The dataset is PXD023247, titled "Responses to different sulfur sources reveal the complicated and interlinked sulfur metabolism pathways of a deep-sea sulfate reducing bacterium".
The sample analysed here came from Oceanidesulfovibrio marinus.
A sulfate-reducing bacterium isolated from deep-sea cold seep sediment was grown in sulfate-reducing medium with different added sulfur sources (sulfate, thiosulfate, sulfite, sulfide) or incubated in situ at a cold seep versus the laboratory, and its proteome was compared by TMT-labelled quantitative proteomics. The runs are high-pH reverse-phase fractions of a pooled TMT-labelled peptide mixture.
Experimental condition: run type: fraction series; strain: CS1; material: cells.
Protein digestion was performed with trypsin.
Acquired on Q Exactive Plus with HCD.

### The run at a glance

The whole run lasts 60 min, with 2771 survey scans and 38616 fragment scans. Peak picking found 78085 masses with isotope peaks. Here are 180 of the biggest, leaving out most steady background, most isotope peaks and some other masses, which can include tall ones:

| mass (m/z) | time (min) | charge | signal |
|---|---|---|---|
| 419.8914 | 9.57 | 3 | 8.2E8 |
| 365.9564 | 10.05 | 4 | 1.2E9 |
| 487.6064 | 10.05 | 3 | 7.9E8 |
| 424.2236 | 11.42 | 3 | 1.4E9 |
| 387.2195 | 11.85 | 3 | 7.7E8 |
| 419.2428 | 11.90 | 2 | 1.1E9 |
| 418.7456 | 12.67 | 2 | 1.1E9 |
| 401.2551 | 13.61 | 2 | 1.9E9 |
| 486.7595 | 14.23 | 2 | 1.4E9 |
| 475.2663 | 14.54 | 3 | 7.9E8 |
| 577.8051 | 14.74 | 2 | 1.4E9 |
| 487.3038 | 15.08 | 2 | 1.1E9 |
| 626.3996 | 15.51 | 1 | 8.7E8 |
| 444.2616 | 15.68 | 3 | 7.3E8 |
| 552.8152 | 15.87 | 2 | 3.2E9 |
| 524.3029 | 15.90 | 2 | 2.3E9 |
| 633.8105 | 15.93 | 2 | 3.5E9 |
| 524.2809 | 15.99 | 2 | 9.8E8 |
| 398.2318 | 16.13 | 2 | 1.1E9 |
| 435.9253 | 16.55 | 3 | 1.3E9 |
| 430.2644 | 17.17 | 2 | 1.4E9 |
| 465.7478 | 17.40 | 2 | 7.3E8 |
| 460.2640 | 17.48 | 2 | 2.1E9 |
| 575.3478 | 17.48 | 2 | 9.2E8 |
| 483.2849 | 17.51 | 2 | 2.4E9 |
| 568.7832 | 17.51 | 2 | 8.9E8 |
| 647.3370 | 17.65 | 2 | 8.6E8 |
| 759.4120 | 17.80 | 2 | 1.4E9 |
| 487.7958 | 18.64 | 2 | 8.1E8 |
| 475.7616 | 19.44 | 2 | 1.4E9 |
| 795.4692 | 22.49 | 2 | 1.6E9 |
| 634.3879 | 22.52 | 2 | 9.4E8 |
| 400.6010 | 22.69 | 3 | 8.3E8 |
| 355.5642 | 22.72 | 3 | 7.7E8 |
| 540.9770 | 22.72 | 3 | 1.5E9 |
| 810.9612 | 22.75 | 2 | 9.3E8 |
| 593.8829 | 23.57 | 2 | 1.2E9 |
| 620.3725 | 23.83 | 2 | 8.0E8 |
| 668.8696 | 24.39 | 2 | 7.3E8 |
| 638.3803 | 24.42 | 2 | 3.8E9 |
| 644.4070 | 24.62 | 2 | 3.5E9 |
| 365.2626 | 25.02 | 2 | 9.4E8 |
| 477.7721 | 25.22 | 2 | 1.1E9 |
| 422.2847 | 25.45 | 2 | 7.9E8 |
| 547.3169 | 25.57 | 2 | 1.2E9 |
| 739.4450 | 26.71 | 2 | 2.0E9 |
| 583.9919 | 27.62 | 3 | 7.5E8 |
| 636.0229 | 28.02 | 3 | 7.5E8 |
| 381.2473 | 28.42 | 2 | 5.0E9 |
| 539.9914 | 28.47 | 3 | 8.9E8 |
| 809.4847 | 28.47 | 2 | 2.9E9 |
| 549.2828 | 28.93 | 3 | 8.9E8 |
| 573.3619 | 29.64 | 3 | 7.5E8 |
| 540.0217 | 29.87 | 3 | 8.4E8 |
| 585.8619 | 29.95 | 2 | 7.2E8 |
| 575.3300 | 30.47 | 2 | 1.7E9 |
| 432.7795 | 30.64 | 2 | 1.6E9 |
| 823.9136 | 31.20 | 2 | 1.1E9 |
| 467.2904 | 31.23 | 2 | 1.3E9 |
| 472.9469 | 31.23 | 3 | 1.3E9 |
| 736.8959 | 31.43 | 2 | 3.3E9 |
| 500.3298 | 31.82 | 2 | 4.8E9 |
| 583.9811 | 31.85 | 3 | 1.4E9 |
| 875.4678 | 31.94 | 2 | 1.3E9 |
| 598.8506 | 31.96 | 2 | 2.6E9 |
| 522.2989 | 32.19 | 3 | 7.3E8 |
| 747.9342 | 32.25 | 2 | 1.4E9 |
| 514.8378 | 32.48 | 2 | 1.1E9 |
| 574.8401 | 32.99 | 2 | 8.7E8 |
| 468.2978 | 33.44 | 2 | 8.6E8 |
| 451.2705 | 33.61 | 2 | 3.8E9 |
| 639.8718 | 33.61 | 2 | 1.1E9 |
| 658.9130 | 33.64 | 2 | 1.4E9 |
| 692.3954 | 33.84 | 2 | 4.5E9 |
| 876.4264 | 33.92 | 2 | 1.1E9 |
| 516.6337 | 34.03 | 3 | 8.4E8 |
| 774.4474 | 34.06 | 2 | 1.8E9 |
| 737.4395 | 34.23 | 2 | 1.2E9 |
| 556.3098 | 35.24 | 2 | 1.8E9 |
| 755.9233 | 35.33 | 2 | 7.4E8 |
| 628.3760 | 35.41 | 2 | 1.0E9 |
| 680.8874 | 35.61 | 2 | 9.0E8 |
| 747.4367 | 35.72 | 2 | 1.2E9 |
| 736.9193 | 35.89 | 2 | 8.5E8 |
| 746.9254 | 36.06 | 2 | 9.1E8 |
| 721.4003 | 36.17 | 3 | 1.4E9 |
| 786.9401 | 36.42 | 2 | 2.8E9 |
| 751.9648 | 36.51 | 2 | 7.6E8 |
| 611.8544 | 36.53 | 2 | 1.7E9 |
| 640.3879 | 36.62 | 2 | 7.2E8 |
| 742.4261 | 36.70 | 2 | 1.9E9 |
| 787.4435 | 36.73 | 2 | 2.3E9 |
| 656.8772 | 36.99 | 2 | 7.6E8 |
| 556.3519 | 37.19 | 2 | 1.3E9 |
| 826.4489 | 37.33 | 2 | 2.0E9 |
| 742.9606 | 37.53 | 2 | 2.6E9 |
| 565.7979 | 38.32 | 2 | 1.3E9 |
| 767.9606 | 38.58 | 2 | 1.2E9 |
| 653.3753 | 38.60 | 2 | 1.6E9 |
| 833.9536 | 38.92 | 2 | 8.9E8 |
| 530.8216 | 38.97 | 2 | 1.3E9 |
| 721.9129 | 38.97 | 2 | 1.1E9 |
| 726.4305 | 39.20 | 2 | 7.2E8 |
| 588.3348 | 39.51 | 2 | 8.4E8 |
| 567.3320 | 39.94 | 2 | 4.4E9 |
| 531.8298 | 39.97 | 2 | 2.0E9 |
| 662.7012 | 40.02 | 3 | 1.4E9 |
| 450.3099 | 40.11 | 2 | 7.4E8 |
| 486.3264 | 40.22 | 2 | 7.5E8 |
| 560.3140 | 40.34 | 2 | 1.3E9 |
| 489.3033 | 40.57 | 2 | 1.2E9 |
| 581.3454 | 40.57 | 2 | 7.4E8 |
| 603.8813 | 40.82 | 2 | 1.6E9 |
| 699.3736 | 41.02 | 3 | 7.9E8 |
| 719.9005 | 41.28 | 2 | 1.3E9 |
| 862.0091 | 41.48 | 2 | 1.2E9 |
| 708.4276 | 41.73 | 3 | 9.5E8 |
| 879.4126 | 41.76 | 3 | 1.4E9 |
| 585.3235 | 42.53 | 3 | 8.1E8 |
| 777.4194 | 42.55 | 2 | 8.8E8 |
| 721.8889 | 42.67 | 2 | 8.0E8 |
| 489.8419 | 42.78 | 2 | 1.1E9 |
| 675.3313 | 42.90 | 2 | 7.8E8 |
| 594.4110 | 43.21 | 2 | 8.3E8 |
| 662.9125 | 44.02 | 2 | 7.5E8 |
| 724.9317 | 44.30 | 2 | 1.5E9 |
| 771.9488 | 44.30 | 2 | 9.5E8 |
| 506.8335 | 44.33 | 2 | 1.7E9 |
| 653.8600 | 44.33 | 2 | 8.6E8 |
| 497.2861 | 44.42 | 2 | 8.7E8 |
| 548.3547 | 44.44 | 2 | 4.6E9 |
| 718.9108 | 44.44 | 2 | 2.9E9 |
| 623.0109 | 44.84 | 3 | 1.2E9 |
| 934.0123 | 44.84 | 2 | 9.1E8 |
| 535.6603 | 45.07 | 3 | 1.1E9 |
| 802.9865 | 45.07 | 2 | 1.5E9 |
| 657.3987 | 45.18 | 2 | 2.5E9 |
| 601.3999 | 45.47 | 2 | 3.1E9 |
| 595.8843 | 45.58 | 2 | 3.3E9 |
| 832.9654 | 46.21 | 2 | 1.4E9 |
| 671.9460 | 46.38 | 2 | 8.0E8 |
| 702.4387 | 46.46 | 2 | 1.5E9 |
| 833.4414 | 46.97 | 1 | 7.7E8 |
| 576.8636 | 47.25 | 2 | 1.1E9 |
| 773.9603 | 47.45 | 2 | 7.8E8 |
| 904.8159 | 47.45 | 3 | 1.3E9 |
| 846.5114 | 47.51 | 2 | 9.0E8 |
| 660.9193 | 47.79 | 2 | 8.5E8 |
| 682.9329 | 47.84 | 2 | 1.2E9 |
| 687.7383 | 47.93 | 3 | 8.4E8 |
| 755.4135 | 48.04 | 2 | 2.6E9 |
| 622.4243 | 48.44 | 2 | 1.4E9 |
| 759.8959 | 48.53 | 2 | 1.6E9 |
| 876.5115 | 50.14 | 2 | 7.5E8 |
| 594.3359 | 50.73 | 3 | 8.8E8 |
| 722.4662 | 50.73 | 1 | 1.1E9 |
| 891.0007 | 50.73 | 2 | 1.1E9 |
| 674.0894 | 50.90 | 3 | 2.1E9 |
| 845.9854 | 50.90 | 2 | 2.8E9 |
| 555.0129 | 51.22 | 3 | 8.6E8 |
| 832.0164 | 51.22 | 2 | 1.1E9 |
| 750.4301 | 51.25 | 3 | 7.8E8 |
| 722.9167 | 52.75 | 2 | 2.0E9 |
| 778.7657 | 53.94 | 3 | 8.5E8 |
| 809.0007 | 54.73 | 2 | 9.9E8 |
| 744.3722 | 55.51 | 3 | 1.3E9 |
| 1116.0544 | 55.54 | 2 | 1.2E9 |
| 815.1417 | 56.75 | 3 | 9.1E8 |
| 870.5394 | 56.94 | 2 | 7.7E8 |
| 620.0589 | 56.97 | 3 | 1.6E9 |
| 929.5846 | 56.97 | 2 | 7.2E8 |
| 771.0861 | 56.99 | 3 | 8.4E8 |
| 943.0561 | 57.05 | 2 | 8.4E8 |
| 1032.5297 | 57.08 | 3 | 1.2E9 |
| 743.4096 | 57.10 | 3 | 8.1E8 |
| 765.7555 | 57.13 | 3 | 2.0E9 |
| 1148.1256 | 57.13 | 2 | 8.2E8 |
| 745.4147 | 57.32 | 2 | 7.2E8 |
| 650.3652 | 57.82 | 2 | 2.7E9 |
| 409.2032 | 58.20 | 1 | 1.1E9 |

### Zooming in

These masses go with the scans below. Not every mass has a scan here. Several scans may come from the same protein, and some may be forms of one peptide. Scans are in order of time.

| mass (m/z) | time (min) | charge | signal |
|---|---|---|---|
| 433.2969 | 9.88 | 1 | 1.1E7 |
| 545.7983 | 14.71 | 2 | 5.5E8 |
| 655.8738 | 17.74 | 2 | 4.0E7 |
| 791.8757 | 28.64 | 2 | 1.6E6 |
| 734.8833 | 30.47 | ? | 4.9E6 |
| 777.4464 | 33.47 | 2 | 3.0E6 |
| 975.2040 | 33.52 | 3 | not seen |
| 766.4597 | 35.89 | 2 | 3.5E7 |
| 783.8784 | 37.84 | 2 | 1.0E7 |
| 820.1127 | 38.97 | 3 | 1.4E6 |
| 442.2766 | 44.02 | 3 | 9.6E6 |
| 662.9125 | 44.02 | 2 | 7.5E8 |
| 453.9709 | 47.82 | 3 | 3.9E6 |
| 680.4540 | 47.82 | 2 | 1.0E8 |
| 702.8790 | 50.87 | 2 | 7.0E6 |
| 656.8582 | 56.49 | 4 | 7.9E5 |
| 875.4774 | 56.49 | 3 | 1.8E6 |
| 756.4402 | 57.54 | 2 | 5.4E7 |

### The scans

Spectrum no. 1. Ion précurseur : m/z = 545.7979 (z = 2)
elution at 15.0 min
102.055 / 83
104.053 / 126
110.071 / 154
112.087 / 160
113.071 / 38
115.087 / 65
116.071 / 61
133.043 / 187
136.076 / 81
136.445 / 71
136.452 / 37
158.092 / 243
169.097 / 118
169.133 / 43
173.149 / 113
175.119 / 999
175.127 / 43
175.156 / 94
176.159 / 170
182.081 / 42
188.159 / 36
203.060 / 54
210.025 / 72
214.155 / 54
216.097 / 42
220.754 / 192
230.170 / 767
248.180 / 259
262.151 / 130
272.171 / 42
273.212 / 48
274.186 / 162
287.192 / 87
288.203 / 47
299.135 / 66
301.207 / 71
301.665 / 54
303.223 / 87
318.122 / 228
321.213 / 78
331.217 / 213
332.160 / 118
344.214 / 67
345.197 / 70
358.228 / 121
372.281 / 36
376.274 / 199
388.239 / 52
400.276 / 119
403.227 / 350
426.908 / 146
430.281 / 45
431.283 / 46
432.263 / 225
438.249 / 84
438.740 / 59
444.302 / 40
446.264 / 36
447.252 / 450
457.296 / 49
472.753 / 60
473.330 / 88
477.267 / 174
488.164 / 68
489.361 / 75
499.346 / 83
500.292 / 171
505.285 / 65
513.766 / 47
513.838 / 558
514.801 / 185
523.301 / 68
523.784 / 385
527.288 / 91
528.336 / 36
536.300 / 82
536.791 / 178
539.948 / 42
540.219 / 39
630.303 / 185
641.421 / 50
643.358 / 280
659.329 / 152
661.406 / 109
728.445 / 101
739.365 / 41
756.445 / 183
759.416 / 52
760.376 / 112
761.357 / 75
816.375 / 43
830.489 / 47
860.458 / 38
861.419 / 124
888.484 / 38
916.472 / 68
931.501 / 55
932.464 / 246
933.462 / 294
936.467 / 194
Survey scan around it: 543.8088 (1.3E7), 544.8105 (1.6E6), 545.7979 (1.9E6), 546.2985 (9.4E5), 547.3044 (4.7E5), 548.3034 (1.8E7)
Call: [TMT6plex]-TTPNLC[Carbamidomethyl]R 0.95
Protein: Dihydroxy-acid dehydratase (ilvD, A0A6P1ZKK4)
Identified fragments:
immonium R-NH3: 112.087
immonium C(cam): 133.043
y1-NH3: 158.092
y1: 175.119
cleaved tag: 230.170
a1: 303.223
y2-NH3: 318.122
b1: 331.217
b2: 432.263
parent-H2O 2+: 536.791
b4: 643.358
y5: 659.329
a5: 728.445
b5: 756.445
y6: 760.376
a6: 888.484
b6: 916.472

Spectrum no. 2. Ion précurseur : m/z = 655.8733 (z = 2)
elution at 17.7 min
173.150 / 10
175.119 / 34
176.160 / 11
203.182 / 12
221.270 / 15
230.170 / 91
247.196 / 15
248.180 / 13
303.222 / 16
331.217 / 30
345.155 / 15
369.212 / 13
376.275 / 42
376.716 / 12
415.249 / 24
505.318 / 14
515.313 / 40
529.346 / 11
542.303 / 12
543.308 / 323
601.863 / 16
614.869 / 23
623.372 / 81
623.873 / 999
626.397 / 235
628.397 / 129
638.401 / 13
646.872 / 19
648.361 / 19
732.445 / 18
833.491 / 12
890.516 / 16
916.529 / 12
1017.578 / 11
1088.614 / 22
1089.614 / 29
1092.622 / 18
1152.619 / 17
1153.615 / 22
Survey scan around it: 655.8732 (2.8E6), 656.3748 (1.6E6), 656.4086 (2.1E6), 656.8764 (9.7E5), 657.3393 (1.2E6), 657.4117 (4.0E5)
Call: [TMT6plex]-TM[Oxidation]TGGIEK[TMT6plex] 0.90
Protein: Dihydroxy-acid dehydratase (ilvD, A0A6P1ZKK4)
Identified fragments:
cleaved tag: 230.170
a1: 303.222
b1: 331.217
y1: 376.275
y2: 505.318
parent-CH4SO 2+: 623.873
parent-H2O 2+: 646.872
y5: 732.445
y6: 833.491
y7-CH4SO: 916.529

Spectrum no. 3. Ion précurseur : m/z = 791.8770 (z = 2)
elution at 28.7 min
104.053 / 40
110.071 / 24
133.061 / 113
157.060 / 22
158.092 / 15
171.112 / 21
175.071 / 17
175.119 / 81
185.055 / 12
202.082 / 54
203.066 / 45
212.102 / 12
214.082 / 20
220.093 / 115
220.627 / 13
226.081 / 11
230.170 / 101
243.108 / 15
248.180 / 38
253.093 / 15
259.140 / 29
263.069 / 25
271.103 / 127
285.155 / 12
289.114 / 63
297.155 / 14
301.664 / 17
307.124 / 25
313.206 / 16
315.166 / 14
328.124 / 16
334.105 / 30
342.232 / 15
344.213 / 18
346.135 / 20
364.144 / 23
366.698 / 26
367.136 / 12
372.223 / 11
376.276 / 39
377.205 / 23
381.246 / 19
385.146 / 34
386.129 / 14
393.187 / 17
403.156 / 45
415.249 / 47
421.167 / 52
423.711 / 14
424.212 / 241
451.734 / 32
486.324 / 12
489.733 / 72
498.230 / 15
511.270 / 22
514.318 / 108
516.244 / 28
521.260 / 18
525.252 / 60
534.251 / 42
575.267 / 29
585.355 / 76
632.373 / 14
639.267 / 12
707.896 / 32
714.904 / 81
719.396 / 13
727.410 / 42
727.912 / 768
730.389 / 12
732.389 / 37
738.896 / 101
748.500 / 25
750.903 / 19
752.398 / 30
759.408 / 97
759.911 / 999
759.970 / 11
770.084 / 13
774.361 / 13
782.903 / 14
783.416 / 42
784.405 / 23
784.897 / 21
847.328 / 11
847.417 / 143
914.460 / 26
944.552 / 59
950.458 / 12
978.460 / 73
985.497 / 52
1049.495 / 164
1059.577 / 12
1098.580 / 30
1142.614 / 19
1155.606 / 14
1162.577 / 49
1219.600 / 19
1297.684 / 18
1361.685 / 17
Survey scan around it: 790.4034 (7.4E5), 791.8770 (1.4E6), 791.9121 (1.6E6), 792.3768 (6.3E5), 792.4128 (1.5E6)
Call: [TMT6plex]-NAVAM[Oxidation]DMALGGSSN 0.99
Protein: Dihydroxy-acid dehydratase (ilvD, A0A6P1ZKK4)
Identified fragments:
immonium M: 104.053
y1: 133.061
y2-H2O: 202.082
y2-NH3: 203.066
y2: 220.093
cleaved tag: 230.170
y3-H2O: 289.114
y3: 307.124
LGGS internal: 315.166
AM[Oxidation]D internal: 334.105
b1: 344.213
y4-H2O: 346.135
y4: 364.144
y5-H2O: 403.156
b2: 415.249
y5: 421.167
a3: 486.324
b3: 514.318
y6-H2O: 516.244
y6: 534.251
b4: 585.355
b5: 732.389
b6-CH4SO: 783.416
b6: 847.417
b7-CH4SO: 914.460
a7: 950.458
b7: 978.460
b8-CH4SO: 985.497
b8: 1049.495
b9-CH4SO: 1098.580
b10-CH4SO: 1155.606
b9: 1162.577
b10: 1219.600

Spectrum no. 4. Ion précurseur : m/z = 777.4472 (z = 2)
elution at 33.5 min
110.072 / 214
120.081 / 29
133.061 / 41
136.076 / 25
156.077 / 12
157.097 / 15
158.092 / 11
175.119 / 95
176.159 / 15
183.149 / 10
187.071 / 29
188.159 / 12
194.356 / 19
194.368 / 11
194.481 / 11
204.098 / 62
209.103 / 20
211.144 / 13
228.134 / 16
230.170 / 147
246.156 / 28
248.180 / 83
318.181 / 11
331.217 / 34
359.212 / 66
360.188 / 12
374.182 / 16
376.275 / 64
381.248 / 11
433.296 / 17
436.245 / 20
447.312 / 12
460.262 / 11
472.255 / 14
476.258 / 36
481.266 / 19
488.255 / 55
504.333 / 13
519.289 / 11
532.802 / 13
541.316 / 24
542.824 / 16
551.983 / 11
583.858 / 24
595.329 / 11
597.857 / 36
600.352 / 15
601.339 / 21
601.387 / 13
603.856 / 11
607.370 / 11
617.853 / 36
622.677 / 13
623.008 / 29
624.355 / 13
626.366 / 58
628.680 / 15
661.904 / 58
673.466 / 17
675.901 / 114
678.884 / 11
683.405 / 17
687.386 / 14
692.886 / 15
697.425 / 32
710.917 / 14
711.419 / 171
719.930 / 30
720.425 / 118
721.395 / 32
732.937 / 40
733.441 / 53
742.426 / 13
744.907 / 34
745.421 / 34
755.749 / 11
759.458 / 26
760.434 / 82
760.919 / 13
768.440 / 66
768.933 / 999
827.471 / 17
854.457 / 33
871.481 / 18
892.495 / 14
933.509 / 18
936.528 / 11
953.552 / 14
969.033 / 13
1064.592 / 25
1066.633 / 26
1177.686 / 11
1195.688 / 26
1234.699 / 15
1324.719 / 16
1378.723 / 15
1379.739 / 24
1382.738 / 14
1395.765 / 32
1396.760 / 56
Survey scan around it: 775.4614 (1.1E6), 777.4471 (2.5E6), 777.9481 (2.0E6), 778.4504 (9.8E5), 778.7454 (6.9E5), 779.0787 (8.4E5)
Call: [TMT6plex]-EELNRPLIGVAN 0.99
Protein: Dihydroxy-acid dehydratase (ilvD, A0A6P1ZKK4)
Identified fragments:
y1: 133.061
GV internal: 157.097
PL-CO internal: 183.149
y2-NH3: 187.071
y2: 204.098
PL internal: 211.144
LN internal: 228.134
cleaved tag: 230.170
a1: 331.217
b1: 359.212
y4: 360.188
PLIG internal: 381.248
a2: 460.262
b6-NH3 2+: 476.258
b2: 488.255
b7-NH3 2+: 532.802
b7 2+: 541.316
b8 2+: 597.857
b3: 601.339
b9-NH3 2+: 617.853
b9 2+: 626.366
b10 2+: 675.901
y7: 683.405
b11 2+: 711.419
parent-H2O 2+: 768.440
parent-NH3 2+: 768.933
b5-NH3: 854.457
b5: 871.481
y9-NH3: 936.528
y9: 953.552
b7-NH3: 1064.592
y10: 1066.633
b8-NH3: 1177.686
y11: 1195.688
b9-NH3: 1234.699

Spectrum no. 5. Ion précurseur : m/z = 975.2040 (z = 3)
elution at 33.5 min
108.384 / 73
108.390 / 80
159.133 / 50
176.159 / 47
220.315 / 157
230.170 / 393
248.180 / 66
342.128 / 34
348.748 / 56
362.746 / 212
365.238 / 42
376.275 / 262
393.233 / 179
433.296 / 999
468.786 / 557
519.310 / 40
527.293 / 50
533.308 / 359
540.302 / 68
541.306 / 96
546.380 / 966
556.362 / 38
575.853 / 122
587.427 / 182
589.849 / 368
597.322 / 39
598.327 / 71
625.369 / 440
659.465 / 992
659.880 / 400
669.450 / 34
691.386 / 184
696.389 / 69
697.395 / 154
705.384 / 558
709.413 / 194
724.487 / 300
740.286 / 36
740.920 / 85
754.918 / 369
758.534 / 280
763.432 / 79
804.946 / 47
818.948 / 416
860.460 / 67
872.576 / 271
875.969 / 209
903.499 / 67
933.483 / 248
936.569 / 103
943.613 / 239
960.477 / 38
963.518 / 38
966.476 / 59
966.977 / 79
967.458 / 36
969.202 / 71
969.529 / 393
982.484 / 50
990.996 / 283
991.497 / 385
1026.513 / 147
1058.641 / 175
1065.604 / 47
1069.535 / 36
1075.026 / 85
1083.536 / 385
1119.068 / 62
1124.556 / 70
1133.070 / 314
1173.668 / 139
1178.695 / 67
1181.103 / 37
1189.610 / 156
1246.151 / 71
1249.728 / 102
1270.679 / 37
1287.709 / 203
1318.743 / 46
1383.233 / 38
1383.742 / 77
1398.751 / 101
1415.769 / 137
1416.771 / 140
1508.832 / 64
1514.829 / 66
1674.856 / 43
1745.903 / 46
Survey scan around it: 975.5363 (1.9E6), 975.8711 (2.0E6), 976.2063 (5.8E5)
Call: [TMT6plex]-K[TMT6plex]HPDEIAC[Carbamidomethyl]VQNDDANVILGK[TMT6plex] 0.99
Protein: Flavodoxin family protein (E8L03_04890, A0ABX6NCJ3)
Identified fragments:
cleaved tag: 230.170
PDE internal: 342.128
b2 2+: 362.746
y1: 376.275
y2: 433.296
b4 2+: 468.786
b5 2+: 533.308
y3: 546.380
b1: 587.427
b6 2+: 589.849
b7 2+: 625.369
y4: 659.465
b8 2+: 705.384
b2: 724.487
b9 2+: 754.918
y5: 758.534
b10 2+: 818.948
y6: 872.576
b11 2+: 875.969
b12 2+: 933.483
b4: 936.569
y7: 943.613
parent-H2O 3+: 969.202
parent-NH3 3+: 969.529
b13-NH3 2+: 982.484
b13 2+: 990.996
b13 2+ M+1: 991.497
b14 2+: 1026.513
y8: 1058.641
b5: 1065.604
b15-NH3 2+: 1075.026
b15 2+: 1083.536
b16-NH3 2+: 1124.556
b16 2+: 1133.070
y9: 1173.668
b6: 1178.695
b17-NH3 2+: 1181.103
b17 2+: 1189.610
b18 2+: 1246.151
b7: 1249.728
y10-NH3: 1270.679
y10: 1287.709
y11-NH3: 1398.751
y11: 1415.769
y11 M+1: 1416.771
b9: 1508.832
y12: 1514.829
y13: 1674.856
y14: 1745.903

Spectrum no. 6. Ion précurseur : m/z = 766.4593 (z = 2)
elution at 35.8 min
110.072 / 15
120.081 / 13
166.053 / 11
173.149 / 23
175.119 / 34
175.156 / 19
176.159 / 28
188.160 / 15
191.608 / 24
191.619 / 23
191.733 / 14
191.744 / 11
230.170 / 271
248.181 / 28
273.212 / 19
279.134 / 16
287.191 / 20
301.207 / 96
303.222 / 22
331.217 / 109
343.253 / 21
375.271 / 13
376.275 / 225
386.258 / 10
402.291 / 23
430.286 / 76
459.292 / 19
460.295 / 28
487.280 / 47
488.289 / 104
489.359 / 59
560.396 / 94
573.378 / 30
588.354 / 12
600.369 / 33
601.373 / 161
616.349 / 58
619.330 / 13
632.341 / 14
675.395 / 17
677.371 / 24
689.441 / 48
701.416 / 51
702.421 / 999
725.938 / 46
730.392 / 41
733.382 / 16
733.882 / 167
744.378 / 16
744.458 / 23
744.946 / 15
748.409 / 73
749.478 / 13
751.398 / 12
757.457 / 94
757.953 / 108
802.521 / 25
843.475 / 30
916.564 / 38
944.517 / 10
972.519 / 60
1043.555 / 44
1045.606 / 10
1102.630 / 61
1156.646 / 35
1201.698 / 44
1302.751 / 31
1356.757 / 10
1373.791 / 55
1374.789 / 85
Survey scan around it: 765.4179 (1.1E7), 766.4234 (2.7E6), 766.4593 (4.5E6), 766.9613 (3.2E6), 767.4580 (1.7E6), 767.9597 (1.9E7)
Call: [TMT6plex]-TVGENLEALK[TMT6plex] 0.99
Protein: Dihydroxy-acid dehydratase (ilvD, A0A6P1ZKK4)
Identified fragments:
cleaved tag: 230.170
a1: 303.222
b1: 331.217
y1: 376.275
a2: 402.291
b2: 430.286
y2: 489.359
y3: 560.396
a4: 588.354
b4: 616.349
y4: 689.441
b5: 730.392
parent-H2O 2+: 757.457
parent-H2O 2+ M+1: 757.953
y5: 802.521
b6: 843.475
y6: 916.564
b7: 972.519
b8: 1043.555
y7: 1045.606
y8: 1102.630
b9: 1156.646
y9: 1201.698

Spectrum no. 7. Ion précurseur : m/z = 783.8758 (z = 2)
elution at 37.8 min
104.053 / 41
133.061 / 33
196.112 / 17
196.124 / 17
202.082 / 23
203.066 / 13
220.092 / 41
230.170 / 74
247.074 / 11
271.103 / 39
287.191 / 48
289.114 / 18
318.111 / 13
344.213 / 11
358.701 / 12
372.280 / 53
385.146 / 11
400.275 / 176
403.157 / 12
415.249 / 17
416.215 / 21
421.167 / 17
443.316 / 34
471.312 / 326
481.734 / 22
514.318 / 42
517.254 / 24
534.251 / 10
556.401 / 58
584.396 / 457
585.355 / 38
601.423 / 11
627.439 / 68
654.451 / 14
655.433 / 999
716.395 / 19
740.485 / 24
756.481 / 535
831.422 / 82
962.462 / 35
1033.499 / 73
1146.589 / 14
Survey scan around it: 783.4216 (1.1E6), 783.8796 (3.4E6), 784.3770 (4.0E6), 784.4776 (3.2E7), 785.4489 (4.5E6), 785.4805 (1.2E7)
Compared with scan 3, this peptide measures about 16.00 Da lighter. The peaks in common include scan 3's b1, b2, b3, b4, y1, y2, y5 and y6. Shifted by that mass: scan 3's b5 to 716.395, b6 to 831.422, b7 to 962.462, b8 to 1033.499, b9 to 1146.589.
Call: [TMT6plex]-NAVAMDMALGGSSN 0.90
Protein: Dihydroxy-acid dehydratase (ilvD, A0A6P1ZKK4)
Identified fragments:
immonium M: 104.053
y1: 133.061
y2-H2O: 202.082
y2-NH3: 203.066
y2: 220.092
cleaved tag: 230.170
y3-H2O: 289.114
b1: 344.213
y5-H2O: 403.157
b2: 415.249
y5: 421.167
b3: 514.318
y6: 534.251
b4: 585.355
b5: 716.395
b6: 831.422
b7: 962.462
b8: 1033.499
b9: 1146.589

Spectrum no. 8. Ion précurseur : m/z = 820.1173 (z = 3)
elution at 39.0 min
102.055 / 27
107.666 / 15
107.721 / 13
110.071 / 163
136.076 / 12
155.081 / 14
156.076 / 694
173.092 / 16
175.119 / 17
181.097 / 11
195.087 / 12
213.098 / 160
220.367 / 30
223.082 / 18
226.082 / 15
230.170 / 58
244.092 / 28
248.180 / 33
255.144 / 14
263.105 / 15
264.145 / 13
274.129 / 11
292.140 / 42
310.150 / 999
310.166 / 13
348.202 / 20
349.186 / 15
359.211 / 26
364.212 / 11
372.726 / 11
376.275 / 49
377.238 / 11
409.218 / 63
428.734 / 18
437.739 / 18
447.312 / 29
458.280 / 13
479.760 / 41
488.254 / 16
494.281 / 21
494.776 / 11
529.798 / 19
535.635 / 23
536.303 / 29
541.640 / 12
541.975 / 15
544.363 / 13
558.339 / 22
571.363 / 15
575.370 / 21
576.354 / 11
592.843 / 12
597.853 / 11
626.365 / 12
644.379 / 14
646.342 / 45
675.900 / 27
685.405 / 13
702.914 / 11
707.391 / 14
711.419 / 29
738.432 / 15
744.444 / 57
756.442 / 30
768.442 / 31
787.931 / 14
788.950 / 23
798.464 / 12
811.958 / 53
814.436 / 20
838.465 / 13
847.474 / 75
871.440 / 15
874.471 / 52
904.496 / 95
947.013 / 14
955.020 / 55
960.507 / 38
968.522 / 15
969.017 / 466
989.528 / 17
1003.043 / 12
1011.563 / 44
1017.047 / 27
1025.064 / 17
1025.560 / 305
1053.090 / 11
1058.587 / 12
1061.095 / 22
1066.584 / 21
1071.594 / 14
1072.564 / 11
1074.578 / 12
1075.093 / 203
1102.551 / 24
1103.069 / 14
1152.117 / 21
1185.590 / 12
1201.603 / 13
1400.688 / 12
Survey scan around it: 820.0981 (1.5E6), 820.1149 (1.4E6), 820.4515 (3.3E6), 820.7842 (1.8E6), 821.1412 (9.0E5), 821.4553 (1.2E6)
Against scan 4, this peptide measures about 904.45 Da heavier. Shared peaks include that scan's b1, b2, b8 2+, b9 2+, b10 2+ and b11 2+.
Call: [TMT6plex]-EELNRPLIGVANSANEIVPGH 0.99
Protein: Dihydroxy-acid dehydratase (ilvD, A0A6P1ZKK4)
Identified fragments:
immonium E: 102.055
immonium H: 110.071
PG internal: 155.081
y1: 156.076
y2-H2O: 195.087
y2: 213.098
NE-H2O internal: 226.082
cleaved tag: 230.170
NE internal: 244.092
y3-H2O: 292.140
y3: 310.150
b1: 359.211
y4: 409.218
b2: 488.254
b8 2+: 597.853
b9 2+: 626.365
b10 2+: 675.900
b11 2+: 711.419
b12 2+: 768.442
b13 2+: 811.958
parent-NH3 3+: 814.436
b14-H2O 2+: 838.465
b14 2+: 847.474
b15 2+: 904.496
b16-NH3 2+: 960.507
b16 2+: 969.017
b17-NH3 2+: 1017.047
b17 2+: 1025.560
b18-NH3 2+: 1066.584
b18 2+: 1075.093

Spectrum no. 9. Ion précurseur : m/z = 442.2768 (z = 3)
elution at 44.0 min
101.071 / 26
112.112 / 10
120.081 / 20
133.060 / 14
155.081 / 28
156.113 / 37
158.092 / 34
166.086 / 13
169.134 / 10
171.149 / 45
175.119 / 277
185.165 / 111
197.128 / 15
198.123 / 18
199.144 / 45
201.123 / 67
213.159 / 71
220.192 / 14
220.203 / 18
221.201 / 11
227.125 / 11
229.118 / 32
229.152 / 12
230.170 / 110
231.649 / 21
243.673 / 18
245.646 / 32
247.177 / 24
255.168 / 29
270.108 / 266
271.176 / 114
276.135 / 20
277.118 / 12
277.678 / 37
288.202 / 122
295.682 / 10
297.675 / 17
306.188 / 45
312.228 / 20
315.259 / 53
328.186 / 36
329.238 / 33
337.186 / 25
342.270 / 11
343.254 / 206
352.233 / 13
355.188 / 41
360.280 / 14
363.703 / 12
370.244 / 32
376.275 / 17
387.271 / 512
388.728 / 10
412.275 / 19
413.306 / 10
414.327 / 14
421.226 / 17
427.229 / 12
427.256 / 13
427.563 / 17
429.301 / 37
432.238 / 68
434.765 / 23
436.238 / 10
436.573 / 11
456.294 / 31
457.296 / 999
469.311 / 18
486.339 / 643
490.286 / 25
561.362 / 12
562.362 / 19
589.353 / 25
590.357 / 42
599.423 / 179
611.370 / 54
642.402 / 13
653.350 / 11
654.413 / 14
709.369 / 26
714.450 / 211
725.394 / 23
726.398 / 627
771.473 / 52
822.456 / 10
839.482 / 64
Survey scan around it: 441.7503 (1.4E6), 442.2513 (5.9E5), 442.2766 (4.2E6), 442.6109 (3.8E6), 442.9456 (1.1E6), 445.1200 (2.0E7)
Call: [TMT6plex]-INPGDIVVIR 0.99
Protein: Dihydroxy-acid dehydratase (ilvD, A0A6P1ZKK4)
Identified fragments:
PG internal: 155.081
y1-NH3: 158.092
VV-CO internal: 171.149
y1: 175.119
IV-CO internal: 185.165
VV internal: 199.144
DI-CO internal: 201.123
IV internal: 213.159
DI internal: 229.118
cleaved tag: 230.170
y4 2+: 243.673
PGD internal: 270.108
y2-NH3: 271.176
y2: 288.202
IVV internal: 312.228
a1: 315.259
DIV internal: 328.186
b1: 343.254
y3-NH3: 370.244
y3: 387.271
DIVV internal: 427.256
a2: 429.301
y8 2+: 434.765
b2: 457.296
y4-NH3: 469.311
y4: 486.339
y5: 599.423
b4: 611.370
b5-NH3: 709.369
y6: 714.450
b5: 726.398
y7: 771.473
b6-NH3: 822.456
b6: 839.482

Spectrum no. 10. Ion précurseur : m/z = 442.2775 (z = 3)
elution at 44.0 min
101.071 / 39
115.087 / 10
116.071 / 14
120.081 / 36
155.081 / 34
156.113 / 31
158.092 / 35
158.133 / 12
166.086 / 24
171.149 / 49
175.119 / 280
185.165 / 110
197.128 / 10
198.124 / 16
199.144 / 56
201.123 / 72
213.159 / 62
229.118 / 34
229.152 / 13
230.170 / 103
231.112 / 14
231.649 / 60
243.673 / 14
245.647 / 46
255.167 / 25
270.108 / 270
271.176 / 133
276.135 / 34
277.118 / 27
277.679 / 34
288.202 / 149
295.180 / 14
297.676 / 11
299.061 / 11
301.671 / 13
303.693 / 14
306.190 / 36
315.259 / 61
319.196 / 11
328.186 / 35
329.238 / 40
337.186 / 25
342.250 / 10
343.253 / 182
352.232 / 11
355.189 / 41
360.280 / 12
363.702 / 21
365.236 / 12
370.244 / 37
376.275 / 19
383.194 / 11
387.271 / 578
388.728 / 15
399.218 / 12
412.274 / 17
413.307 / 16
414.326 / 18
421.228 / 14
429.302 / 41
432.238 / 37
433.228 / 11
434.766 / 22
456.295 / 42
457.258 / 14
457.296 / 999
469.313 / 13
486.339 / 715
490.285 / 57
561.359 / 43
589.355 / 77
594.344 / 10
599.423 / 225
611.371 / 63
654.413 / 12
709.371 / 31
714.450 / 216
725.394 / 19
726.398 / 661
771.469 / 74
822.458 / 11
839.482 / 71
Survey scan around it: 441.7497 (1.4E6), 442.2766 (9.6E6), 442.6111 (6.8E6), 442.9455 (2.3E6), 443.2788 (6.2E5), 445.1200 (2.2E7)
Same precursor as scan 9 and at about the same time. Shared peaks include that scan's y2, y3, y4, y4 2+, y5, y6, y7 and y8 2+.
Call: [TMT6plex]-INPGDIVVIR 0.99
Protein: Dihydroxy-acid dehydratase (ilvD, A0A6P1ZKK4)
Identified fragments:
PG internal: 155.081
y1-NH3: 158.092
VV-CO internal: 171.149
y1: 175.119
IV-CO internal: 185.165
VV internal: 199.144
DI-CO internal: 201.123
IV internal: 213.159
DI internal: 229.118
cleaved tag: 230.170
y4 2+: 243.673
PGD internal: 270.108
y2-NH3: 271.176
y2: 288.202
a1: 315.259
DIV internal: 328.186
b1: 343.253
y3-NH3: 370.244
PGDI internal: 383.194
y3: 387.271
a2: 429.302
y8 2+: 434.766
b2: 457.296
y4-NH3: 469.313
y4: 486.339
b4-NH3: 594.344
y5: 599.423
b4: 611.371
b5-NH3: 709.371
y6: 714.450
b5: 726.398
y7: 771.469
b6-NH3: 822.458
b6: 839.482

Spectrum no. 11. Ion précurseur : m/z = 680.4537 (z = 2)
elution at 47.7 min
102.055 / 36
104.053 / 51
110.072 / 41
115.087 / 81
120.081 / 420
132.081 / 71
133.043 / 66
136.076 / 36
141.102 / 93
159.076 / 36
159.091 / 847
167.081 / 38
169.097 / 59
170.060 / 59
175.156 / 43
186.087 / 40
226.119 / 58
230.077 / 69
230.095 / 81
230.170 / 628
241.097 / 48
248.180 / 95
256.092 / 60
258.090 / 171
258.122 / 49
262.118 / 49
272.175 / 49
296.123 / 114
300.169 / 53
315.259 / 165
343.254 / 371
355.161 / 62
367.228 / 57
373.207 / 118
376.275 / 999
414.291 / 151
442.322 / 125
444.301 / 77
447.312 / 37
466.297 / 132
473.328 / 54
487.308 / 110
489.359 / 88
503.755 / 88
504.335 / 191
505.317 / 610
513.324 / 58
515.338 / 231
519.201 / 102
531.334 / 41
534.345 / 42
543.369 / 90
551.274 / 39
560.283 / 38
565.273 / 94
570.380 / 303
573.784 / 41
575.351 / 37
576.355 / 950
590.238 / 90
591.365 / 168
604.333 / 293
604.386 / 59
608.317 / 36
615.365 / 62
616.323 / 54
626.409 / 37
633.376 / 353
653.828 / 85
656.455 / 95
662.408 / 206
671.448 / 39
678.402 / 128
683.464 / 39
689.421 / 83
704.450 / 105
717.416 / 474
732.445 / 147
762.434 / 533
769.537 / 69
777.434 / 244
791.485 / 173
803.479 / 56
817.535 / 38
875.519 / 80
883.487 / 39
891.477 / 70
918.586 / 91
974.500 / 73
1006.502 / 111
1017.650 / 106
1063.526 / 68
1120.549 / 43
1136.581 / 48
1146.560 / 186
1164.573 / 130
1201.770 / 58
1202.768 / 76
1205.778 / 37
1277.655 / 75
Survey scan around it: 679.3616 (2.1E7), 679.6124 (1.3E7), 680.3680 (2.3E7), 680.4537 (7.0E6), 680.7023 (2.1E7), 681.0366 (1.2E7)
Call: [TMT6plex]-IVTLLGSAK[TMT6plex] 0.99
Protein: Flavodoxin family protein (E8L03_04890, A0ABX6NCJ3)
Identified fragments:
cleaved tag: 230.170
a1: 315.259
b1: 343.254
y1: 376.275
b2: 442.322
y2: 447.312
y3: 534.345
b3: 543.369
y4: 591.365
b4: 656.455
parent-H2O 2+: 671.448
y5: 704.450
b5: 769.537
y6: 817.535
y7: 918.586
y8: 1017.650
Probably mixed in: [TMT6plex]-TLC[Carbamidomethyl]IPC[Carbamidomethyl]FNAVEQK[TMT6plex] (3+), giving b2 444.301, y2 504.335, b3 604.333, y3 633.376, b4 717.416, y4 732.445, y5 803.479, b6 974.500

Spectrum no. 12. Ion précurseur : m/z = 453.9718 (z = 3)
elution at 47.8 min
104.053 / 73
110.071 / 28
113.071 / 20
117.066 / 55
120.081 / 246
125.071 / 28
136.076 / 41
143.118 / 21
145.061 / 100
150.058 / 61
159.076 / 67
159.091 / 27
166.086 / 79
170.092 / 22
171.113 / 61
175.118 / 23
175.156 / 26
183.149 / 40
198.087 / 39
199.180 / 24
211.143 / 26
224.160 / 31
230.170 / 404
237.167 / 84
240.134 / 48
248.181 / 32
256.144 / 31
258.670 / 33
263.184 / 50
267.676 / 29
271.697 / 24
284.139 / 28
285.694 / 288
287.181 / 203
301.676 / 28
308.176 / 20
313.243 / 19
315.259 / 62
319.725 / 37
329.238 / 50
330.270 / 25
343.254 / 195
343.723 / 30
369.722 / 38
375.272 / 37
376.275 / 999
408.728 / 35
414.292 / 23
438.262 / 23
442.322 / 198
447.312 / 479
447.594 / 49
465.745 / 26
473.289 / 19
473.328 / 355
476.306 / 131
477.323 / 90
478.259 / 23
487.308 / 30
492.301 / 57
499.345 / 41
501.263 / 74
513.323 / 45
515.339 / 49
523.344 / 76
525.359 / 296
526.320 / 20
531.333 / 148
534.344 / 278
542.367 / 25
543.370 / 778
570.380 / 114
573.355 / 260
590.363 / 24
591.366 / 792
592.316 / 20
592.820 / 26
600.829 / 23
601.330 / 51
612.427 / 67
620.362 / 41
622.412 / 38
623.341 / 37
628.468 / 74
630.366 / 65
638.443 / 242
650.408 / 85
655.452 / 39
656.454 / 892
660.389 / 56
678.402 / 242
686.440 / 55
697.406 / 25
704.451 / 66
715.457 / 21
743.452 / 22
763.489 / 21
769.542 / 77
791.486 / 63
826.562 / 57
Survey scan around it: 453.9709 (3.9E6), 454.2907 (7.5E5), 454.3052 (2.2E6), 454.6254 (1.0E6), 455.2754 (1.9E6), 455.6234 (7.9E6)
Same neutral mass as scan 11, at another charge and at about the same time. Recurring here: that scan's b3, b4, b5, y1, y2, y3, y4 and y5.
Call: [TMT6plex]-IVTLLGSAK[TMT6plex] 0.99
Protein: Flavodoxin family protein (E8L03_04890, A0ABX6NCJ3)
Identified fragments:
GS-CO internal: 117.066
LG-CO internal: 143.118
GS internal: 145.061
SA internal: 159.076
LG internal: 171.113
y2 2+: 224.160
cleaved tag: 230.170
y3-H2O 2+: 258.670
y3 2+: 267.676
y4-H2O 2+: 287.181
a1: 315.259
b1: 343.254
y5-H2O 2+: 343.723
y1: 376.275
b2: 442.322
y2: 447.312
b3-H2O: 525.359
y3: 534.344
b3: 543.370
y4-H2O: 573.355
y4: 591.366
b4-H2O: 638.443
b4: 656.454
y5-H2O: 686.440
y5: 704.451
b5: 769.542
b6: 826.562

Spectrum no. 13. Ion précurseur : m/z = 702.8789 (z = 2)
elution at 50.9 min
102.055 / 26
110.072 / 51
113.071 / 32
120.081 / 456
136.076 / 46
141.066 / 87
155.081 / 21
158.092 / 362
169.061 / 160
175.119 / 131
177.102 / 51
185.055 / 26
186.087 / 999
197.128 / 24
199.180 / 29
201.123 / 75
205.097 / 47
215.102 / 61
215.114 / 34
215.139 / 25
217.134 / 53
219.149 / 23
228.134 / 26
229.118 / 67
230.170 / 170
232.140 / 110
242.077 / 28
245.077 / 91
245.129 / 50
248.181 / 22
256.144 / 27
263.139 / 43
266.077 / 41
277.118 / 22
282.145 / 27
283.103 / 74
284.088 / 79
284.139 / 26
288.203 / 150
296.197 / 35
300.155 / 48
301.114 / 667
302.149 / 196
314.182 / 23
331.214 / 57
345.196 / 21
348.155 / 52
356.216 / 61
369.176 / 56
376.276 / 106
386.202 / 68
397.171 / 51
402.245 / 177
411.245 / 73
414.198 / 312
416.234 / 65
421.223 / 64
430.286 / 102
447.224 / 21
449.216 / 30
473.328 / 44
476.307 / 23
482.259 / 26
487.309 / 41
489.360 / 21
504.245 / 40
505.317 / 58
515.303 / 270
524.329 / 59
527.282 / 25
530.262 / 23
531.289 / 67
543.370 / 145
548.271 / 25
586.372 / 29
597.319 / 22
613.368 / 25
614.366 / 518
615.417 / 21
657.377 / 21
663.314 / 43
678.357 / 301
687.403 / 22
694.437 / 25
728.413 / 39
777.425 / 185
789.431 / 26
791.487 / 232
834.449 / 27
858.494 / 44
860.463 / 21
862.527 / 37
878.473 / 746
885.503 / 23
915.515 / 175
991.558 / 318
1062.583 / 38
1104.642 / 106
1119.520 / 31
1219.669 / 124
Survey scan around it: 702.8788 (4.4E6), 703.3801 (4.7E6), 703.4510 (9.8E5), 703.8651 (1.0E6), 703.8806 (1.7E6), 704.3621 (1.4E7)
Call: NADLITVFEAVGR 0.99
Protein: Dihydroxy-acid dehydratase (ilvD, A0A6P1ZKK4)
Identified fragments:
immonium E: 102.055
immonium F: 120.081
a2: 158.092
b2-NH3: 169.061
y1: 175.119
b2: 186.087
IT-H2O internal: 197.128
TV internal: 201.123
y2-NH3: 215.114
IT internal: 215.139
AVG internal: 228.134
DL internal: 229.118
y2: 232.140
FE internal: 277.118
b3-H2O: 283.103
b3-NH3: 284.088
ADL internal: 300.155
b3: 301.114
y3-NH3: 314.182
FEA internal: 348.155
a4: 386.202
b4-NH3: 397.171
y4: 402.245
b4: 414.198
VFEA internal: 447.224
b5: 527.282
y5: 531.289
y6: 678.357
y7: 777.425
y8-H2O: 860.463
y8: 878.473
y9: 991.558
y10: 1104.642
y11: 1219.669

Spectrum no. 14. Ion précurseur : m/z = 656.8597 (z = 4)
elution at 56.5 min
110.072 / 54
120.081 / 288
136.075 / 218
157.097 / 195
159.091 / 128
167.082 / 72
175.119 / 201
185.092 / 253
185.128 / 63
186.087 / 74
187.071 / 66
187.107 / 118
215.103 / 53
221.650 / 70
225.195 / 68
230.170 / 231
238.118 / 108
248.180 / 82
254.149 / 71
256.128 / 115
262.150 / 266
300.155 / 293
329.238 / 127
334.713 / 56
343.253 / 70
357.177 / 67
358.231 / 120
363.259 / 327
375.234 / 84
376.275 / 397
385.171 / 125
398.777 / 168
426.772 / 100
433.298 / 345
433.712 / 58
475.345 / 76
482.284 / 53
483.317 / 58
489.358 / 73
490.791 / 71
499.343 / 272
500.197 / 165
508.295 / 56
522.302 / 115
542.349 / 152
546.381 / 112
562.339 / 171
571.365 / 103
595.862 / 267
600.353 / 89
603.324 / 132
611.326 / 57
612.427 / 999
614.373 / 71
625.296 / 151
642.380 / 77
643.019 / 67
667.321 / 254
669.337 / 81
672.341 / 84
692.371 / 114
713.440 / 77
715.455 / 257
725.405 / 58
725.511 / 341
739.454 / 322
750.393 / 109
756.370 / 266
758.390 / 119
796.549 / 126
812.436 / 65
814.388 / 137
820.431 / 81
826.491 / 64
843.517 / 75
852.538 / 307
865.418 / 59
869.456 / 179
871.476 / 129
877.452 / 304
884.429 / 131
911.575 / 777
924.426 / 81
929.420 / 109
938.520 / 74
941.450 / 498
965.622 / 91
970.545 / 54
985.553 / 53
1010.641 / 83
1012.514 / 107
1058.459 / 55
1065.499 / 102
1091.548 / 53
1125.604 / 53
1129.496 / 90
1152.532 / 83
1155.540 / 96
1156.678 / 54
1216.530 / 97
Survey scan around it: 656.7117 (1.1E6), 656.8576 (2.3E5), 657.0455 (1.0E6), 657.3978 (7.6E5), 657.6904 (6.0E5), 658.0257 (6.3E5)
Call: [TMT6plex]-LDIPAILVSGGPM[Oxidation]M[Oxidation]VGSYEGK[TMT6plex] 0.99
Protein: Dihydroxy-acid dehydratase (ilvD, A0A6P1ZKK4)
Identified fragments:
immonium Y: 136.075
cleaved tag: 230.170
b1: 343.253
y1: 376.275
y2: 433.298
y3: 562.339
b3: 571.365
y4: 725.405
b5: 739.454
y5: 812.436
b6: 852.538
y6: 869.456
b7: 965.622

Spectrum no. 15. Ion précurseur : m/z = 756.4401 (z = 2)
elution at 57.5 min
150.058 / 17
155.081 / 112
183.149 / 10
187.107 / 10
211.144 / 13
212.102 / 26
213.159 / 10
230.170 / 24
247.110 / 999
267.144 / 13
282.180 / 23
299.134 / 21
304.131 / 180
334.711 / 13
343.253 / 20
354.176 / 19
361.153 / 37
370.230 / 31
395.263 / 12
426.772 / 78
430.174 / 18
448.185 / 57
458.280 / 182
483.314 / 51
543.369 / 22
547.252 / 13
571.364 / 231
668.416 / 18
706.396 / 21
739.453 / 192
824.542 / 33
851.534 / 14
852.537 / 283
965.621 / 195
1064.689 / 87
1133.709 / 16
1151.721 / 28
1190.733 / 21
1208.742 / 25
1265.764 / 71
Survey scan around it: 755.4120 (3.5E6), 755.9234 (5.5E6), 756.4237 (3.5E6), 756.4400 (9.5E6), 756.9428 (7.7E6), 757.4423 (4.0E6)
Compared with scan 14, this peptide measures about 1112.54 Da lighter. The peaks in common include that scan's b1, b3, b5, b6 and b7.
Call: [TMT6plex]-LDIPAILVSGGPM 0.99
Protein: Dihydroxy-acid dehydratase (ilvD, A0A6P1ZKK4)
Identified fragments:
y1: 150.058
GP internal: 155.081
IP-CO internal: 183.149
VS internal: 187.107
IP internal: 211.144
GGP internal: 212.102
LV internal: 213.159
cleaved tag: 230.170
y2: 247.110
IPA internal: 282.180
SGGP internal: 299.134
y3: 304.131
b1: 343.253
y4: 361.153
IPAI internal: 395.263
y5-H2O: 430.174
y5: 448.185
b2: 458.280
a3: 543.369
y6: 547.252
b3: 571.364
b4: 668.416
b5: 739.453
a6: 824.542
b6: 852.537
b7: 965.621
b8: 1064.689
b9-H2O: 1133.709
b9: 1151.721
b10-H2O: 1190.733
b10: 1208.742
b11: 1265.764

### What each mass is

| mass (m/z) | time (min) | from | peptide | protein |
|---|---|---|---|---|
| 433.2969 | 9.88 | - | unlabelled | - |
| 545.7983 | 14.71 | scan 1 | [TMT6plex]-TTPNLC[Carbamidomethyl]R | ilvD |
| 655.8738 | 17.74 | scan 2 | [TMT6plex]-TM[Oxidation]TGGIEK[TMT6plex] | ilvD |
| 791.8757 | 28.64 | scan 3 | [TMT6plex]-NAVAM[Oxidation]DMALGGSSN | ilvD |
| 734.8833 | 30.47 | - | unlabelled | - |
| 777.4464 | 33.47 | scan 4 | [TMT6plex]-EELNRPLIGVAN | ilvD |
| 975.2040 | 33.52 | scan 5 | [TMT6plex]-K[TMT6plex]HPDEIAC[Carbamidomethyl]VQNDDANVILGK[TMT6plex] | Flavodoxin family protein (A0ABX6NCJ3) |
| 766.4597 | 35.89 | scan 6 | [TMT6plex]-TVGENLEALK[TMT6plex] | ilvD |
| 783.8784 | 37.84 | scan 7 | [TMT6plex]-NAVAMDMALGGSSN | ilvD |
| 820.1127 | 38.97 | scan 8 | [TMT6plex]-EELNRPLIGVANSANEIVPGH | ilvD |
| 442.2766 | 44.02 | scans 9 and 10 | [TMT6plex]-INPGDIVVIR | ilvD |
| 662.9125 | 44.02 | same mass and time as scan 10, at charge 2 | [TMT6plex]-INPGDIVVIR | ilvD |
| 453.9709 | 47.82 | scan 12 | [TMT6plex]-IVTLLGSAK[TMT6plex] | Flavodoxin family protein (A0ABX6NCJ3) |
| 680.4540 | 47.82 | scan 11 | [TMT6plex]-IVTLLGSAK[TMT6plex] | Flavodoxin family protein (A0ABX6NCJ3) |
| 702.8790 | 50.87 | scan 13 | NADLITVFEAVGR | ilvD |
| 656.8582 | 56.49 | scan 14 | [TMT6plex]-LDIPAILVSGGPM[Oxidation]M[Oxidation]VGSYEGK[TMT6plex] | ilvD |
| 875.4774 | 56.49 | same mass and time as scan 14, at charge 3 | [TMT6plex]-LDIPAILVSGGPM[Oxidation]M[Oxidation]VGSYEGK[TMT6plex] | ilvD |
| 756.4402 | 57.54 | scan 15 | [TMT6plex]-LDIPAILVSGGPM | ilvD |

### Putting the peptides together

- Scans 1, 2, 3, 4, 6, 7, 8, 9, 10, 13, 14 and 15: 10 peptides of Dihydroxy-acid dehydratase (ilvD, A0A6P1ZKK4). These scans cover residues 5-12, 27-47, 133-166, 256-269, 296-302, 344-353 and 423-432 of its 559 residues.
- Scans 5, 11 and 12: 2 peptides of Flavodoxin family protein (E8L03_04890, A0ABX6NCJ3). These scans cover residues 3-11 and 55-74 of its 188 residues.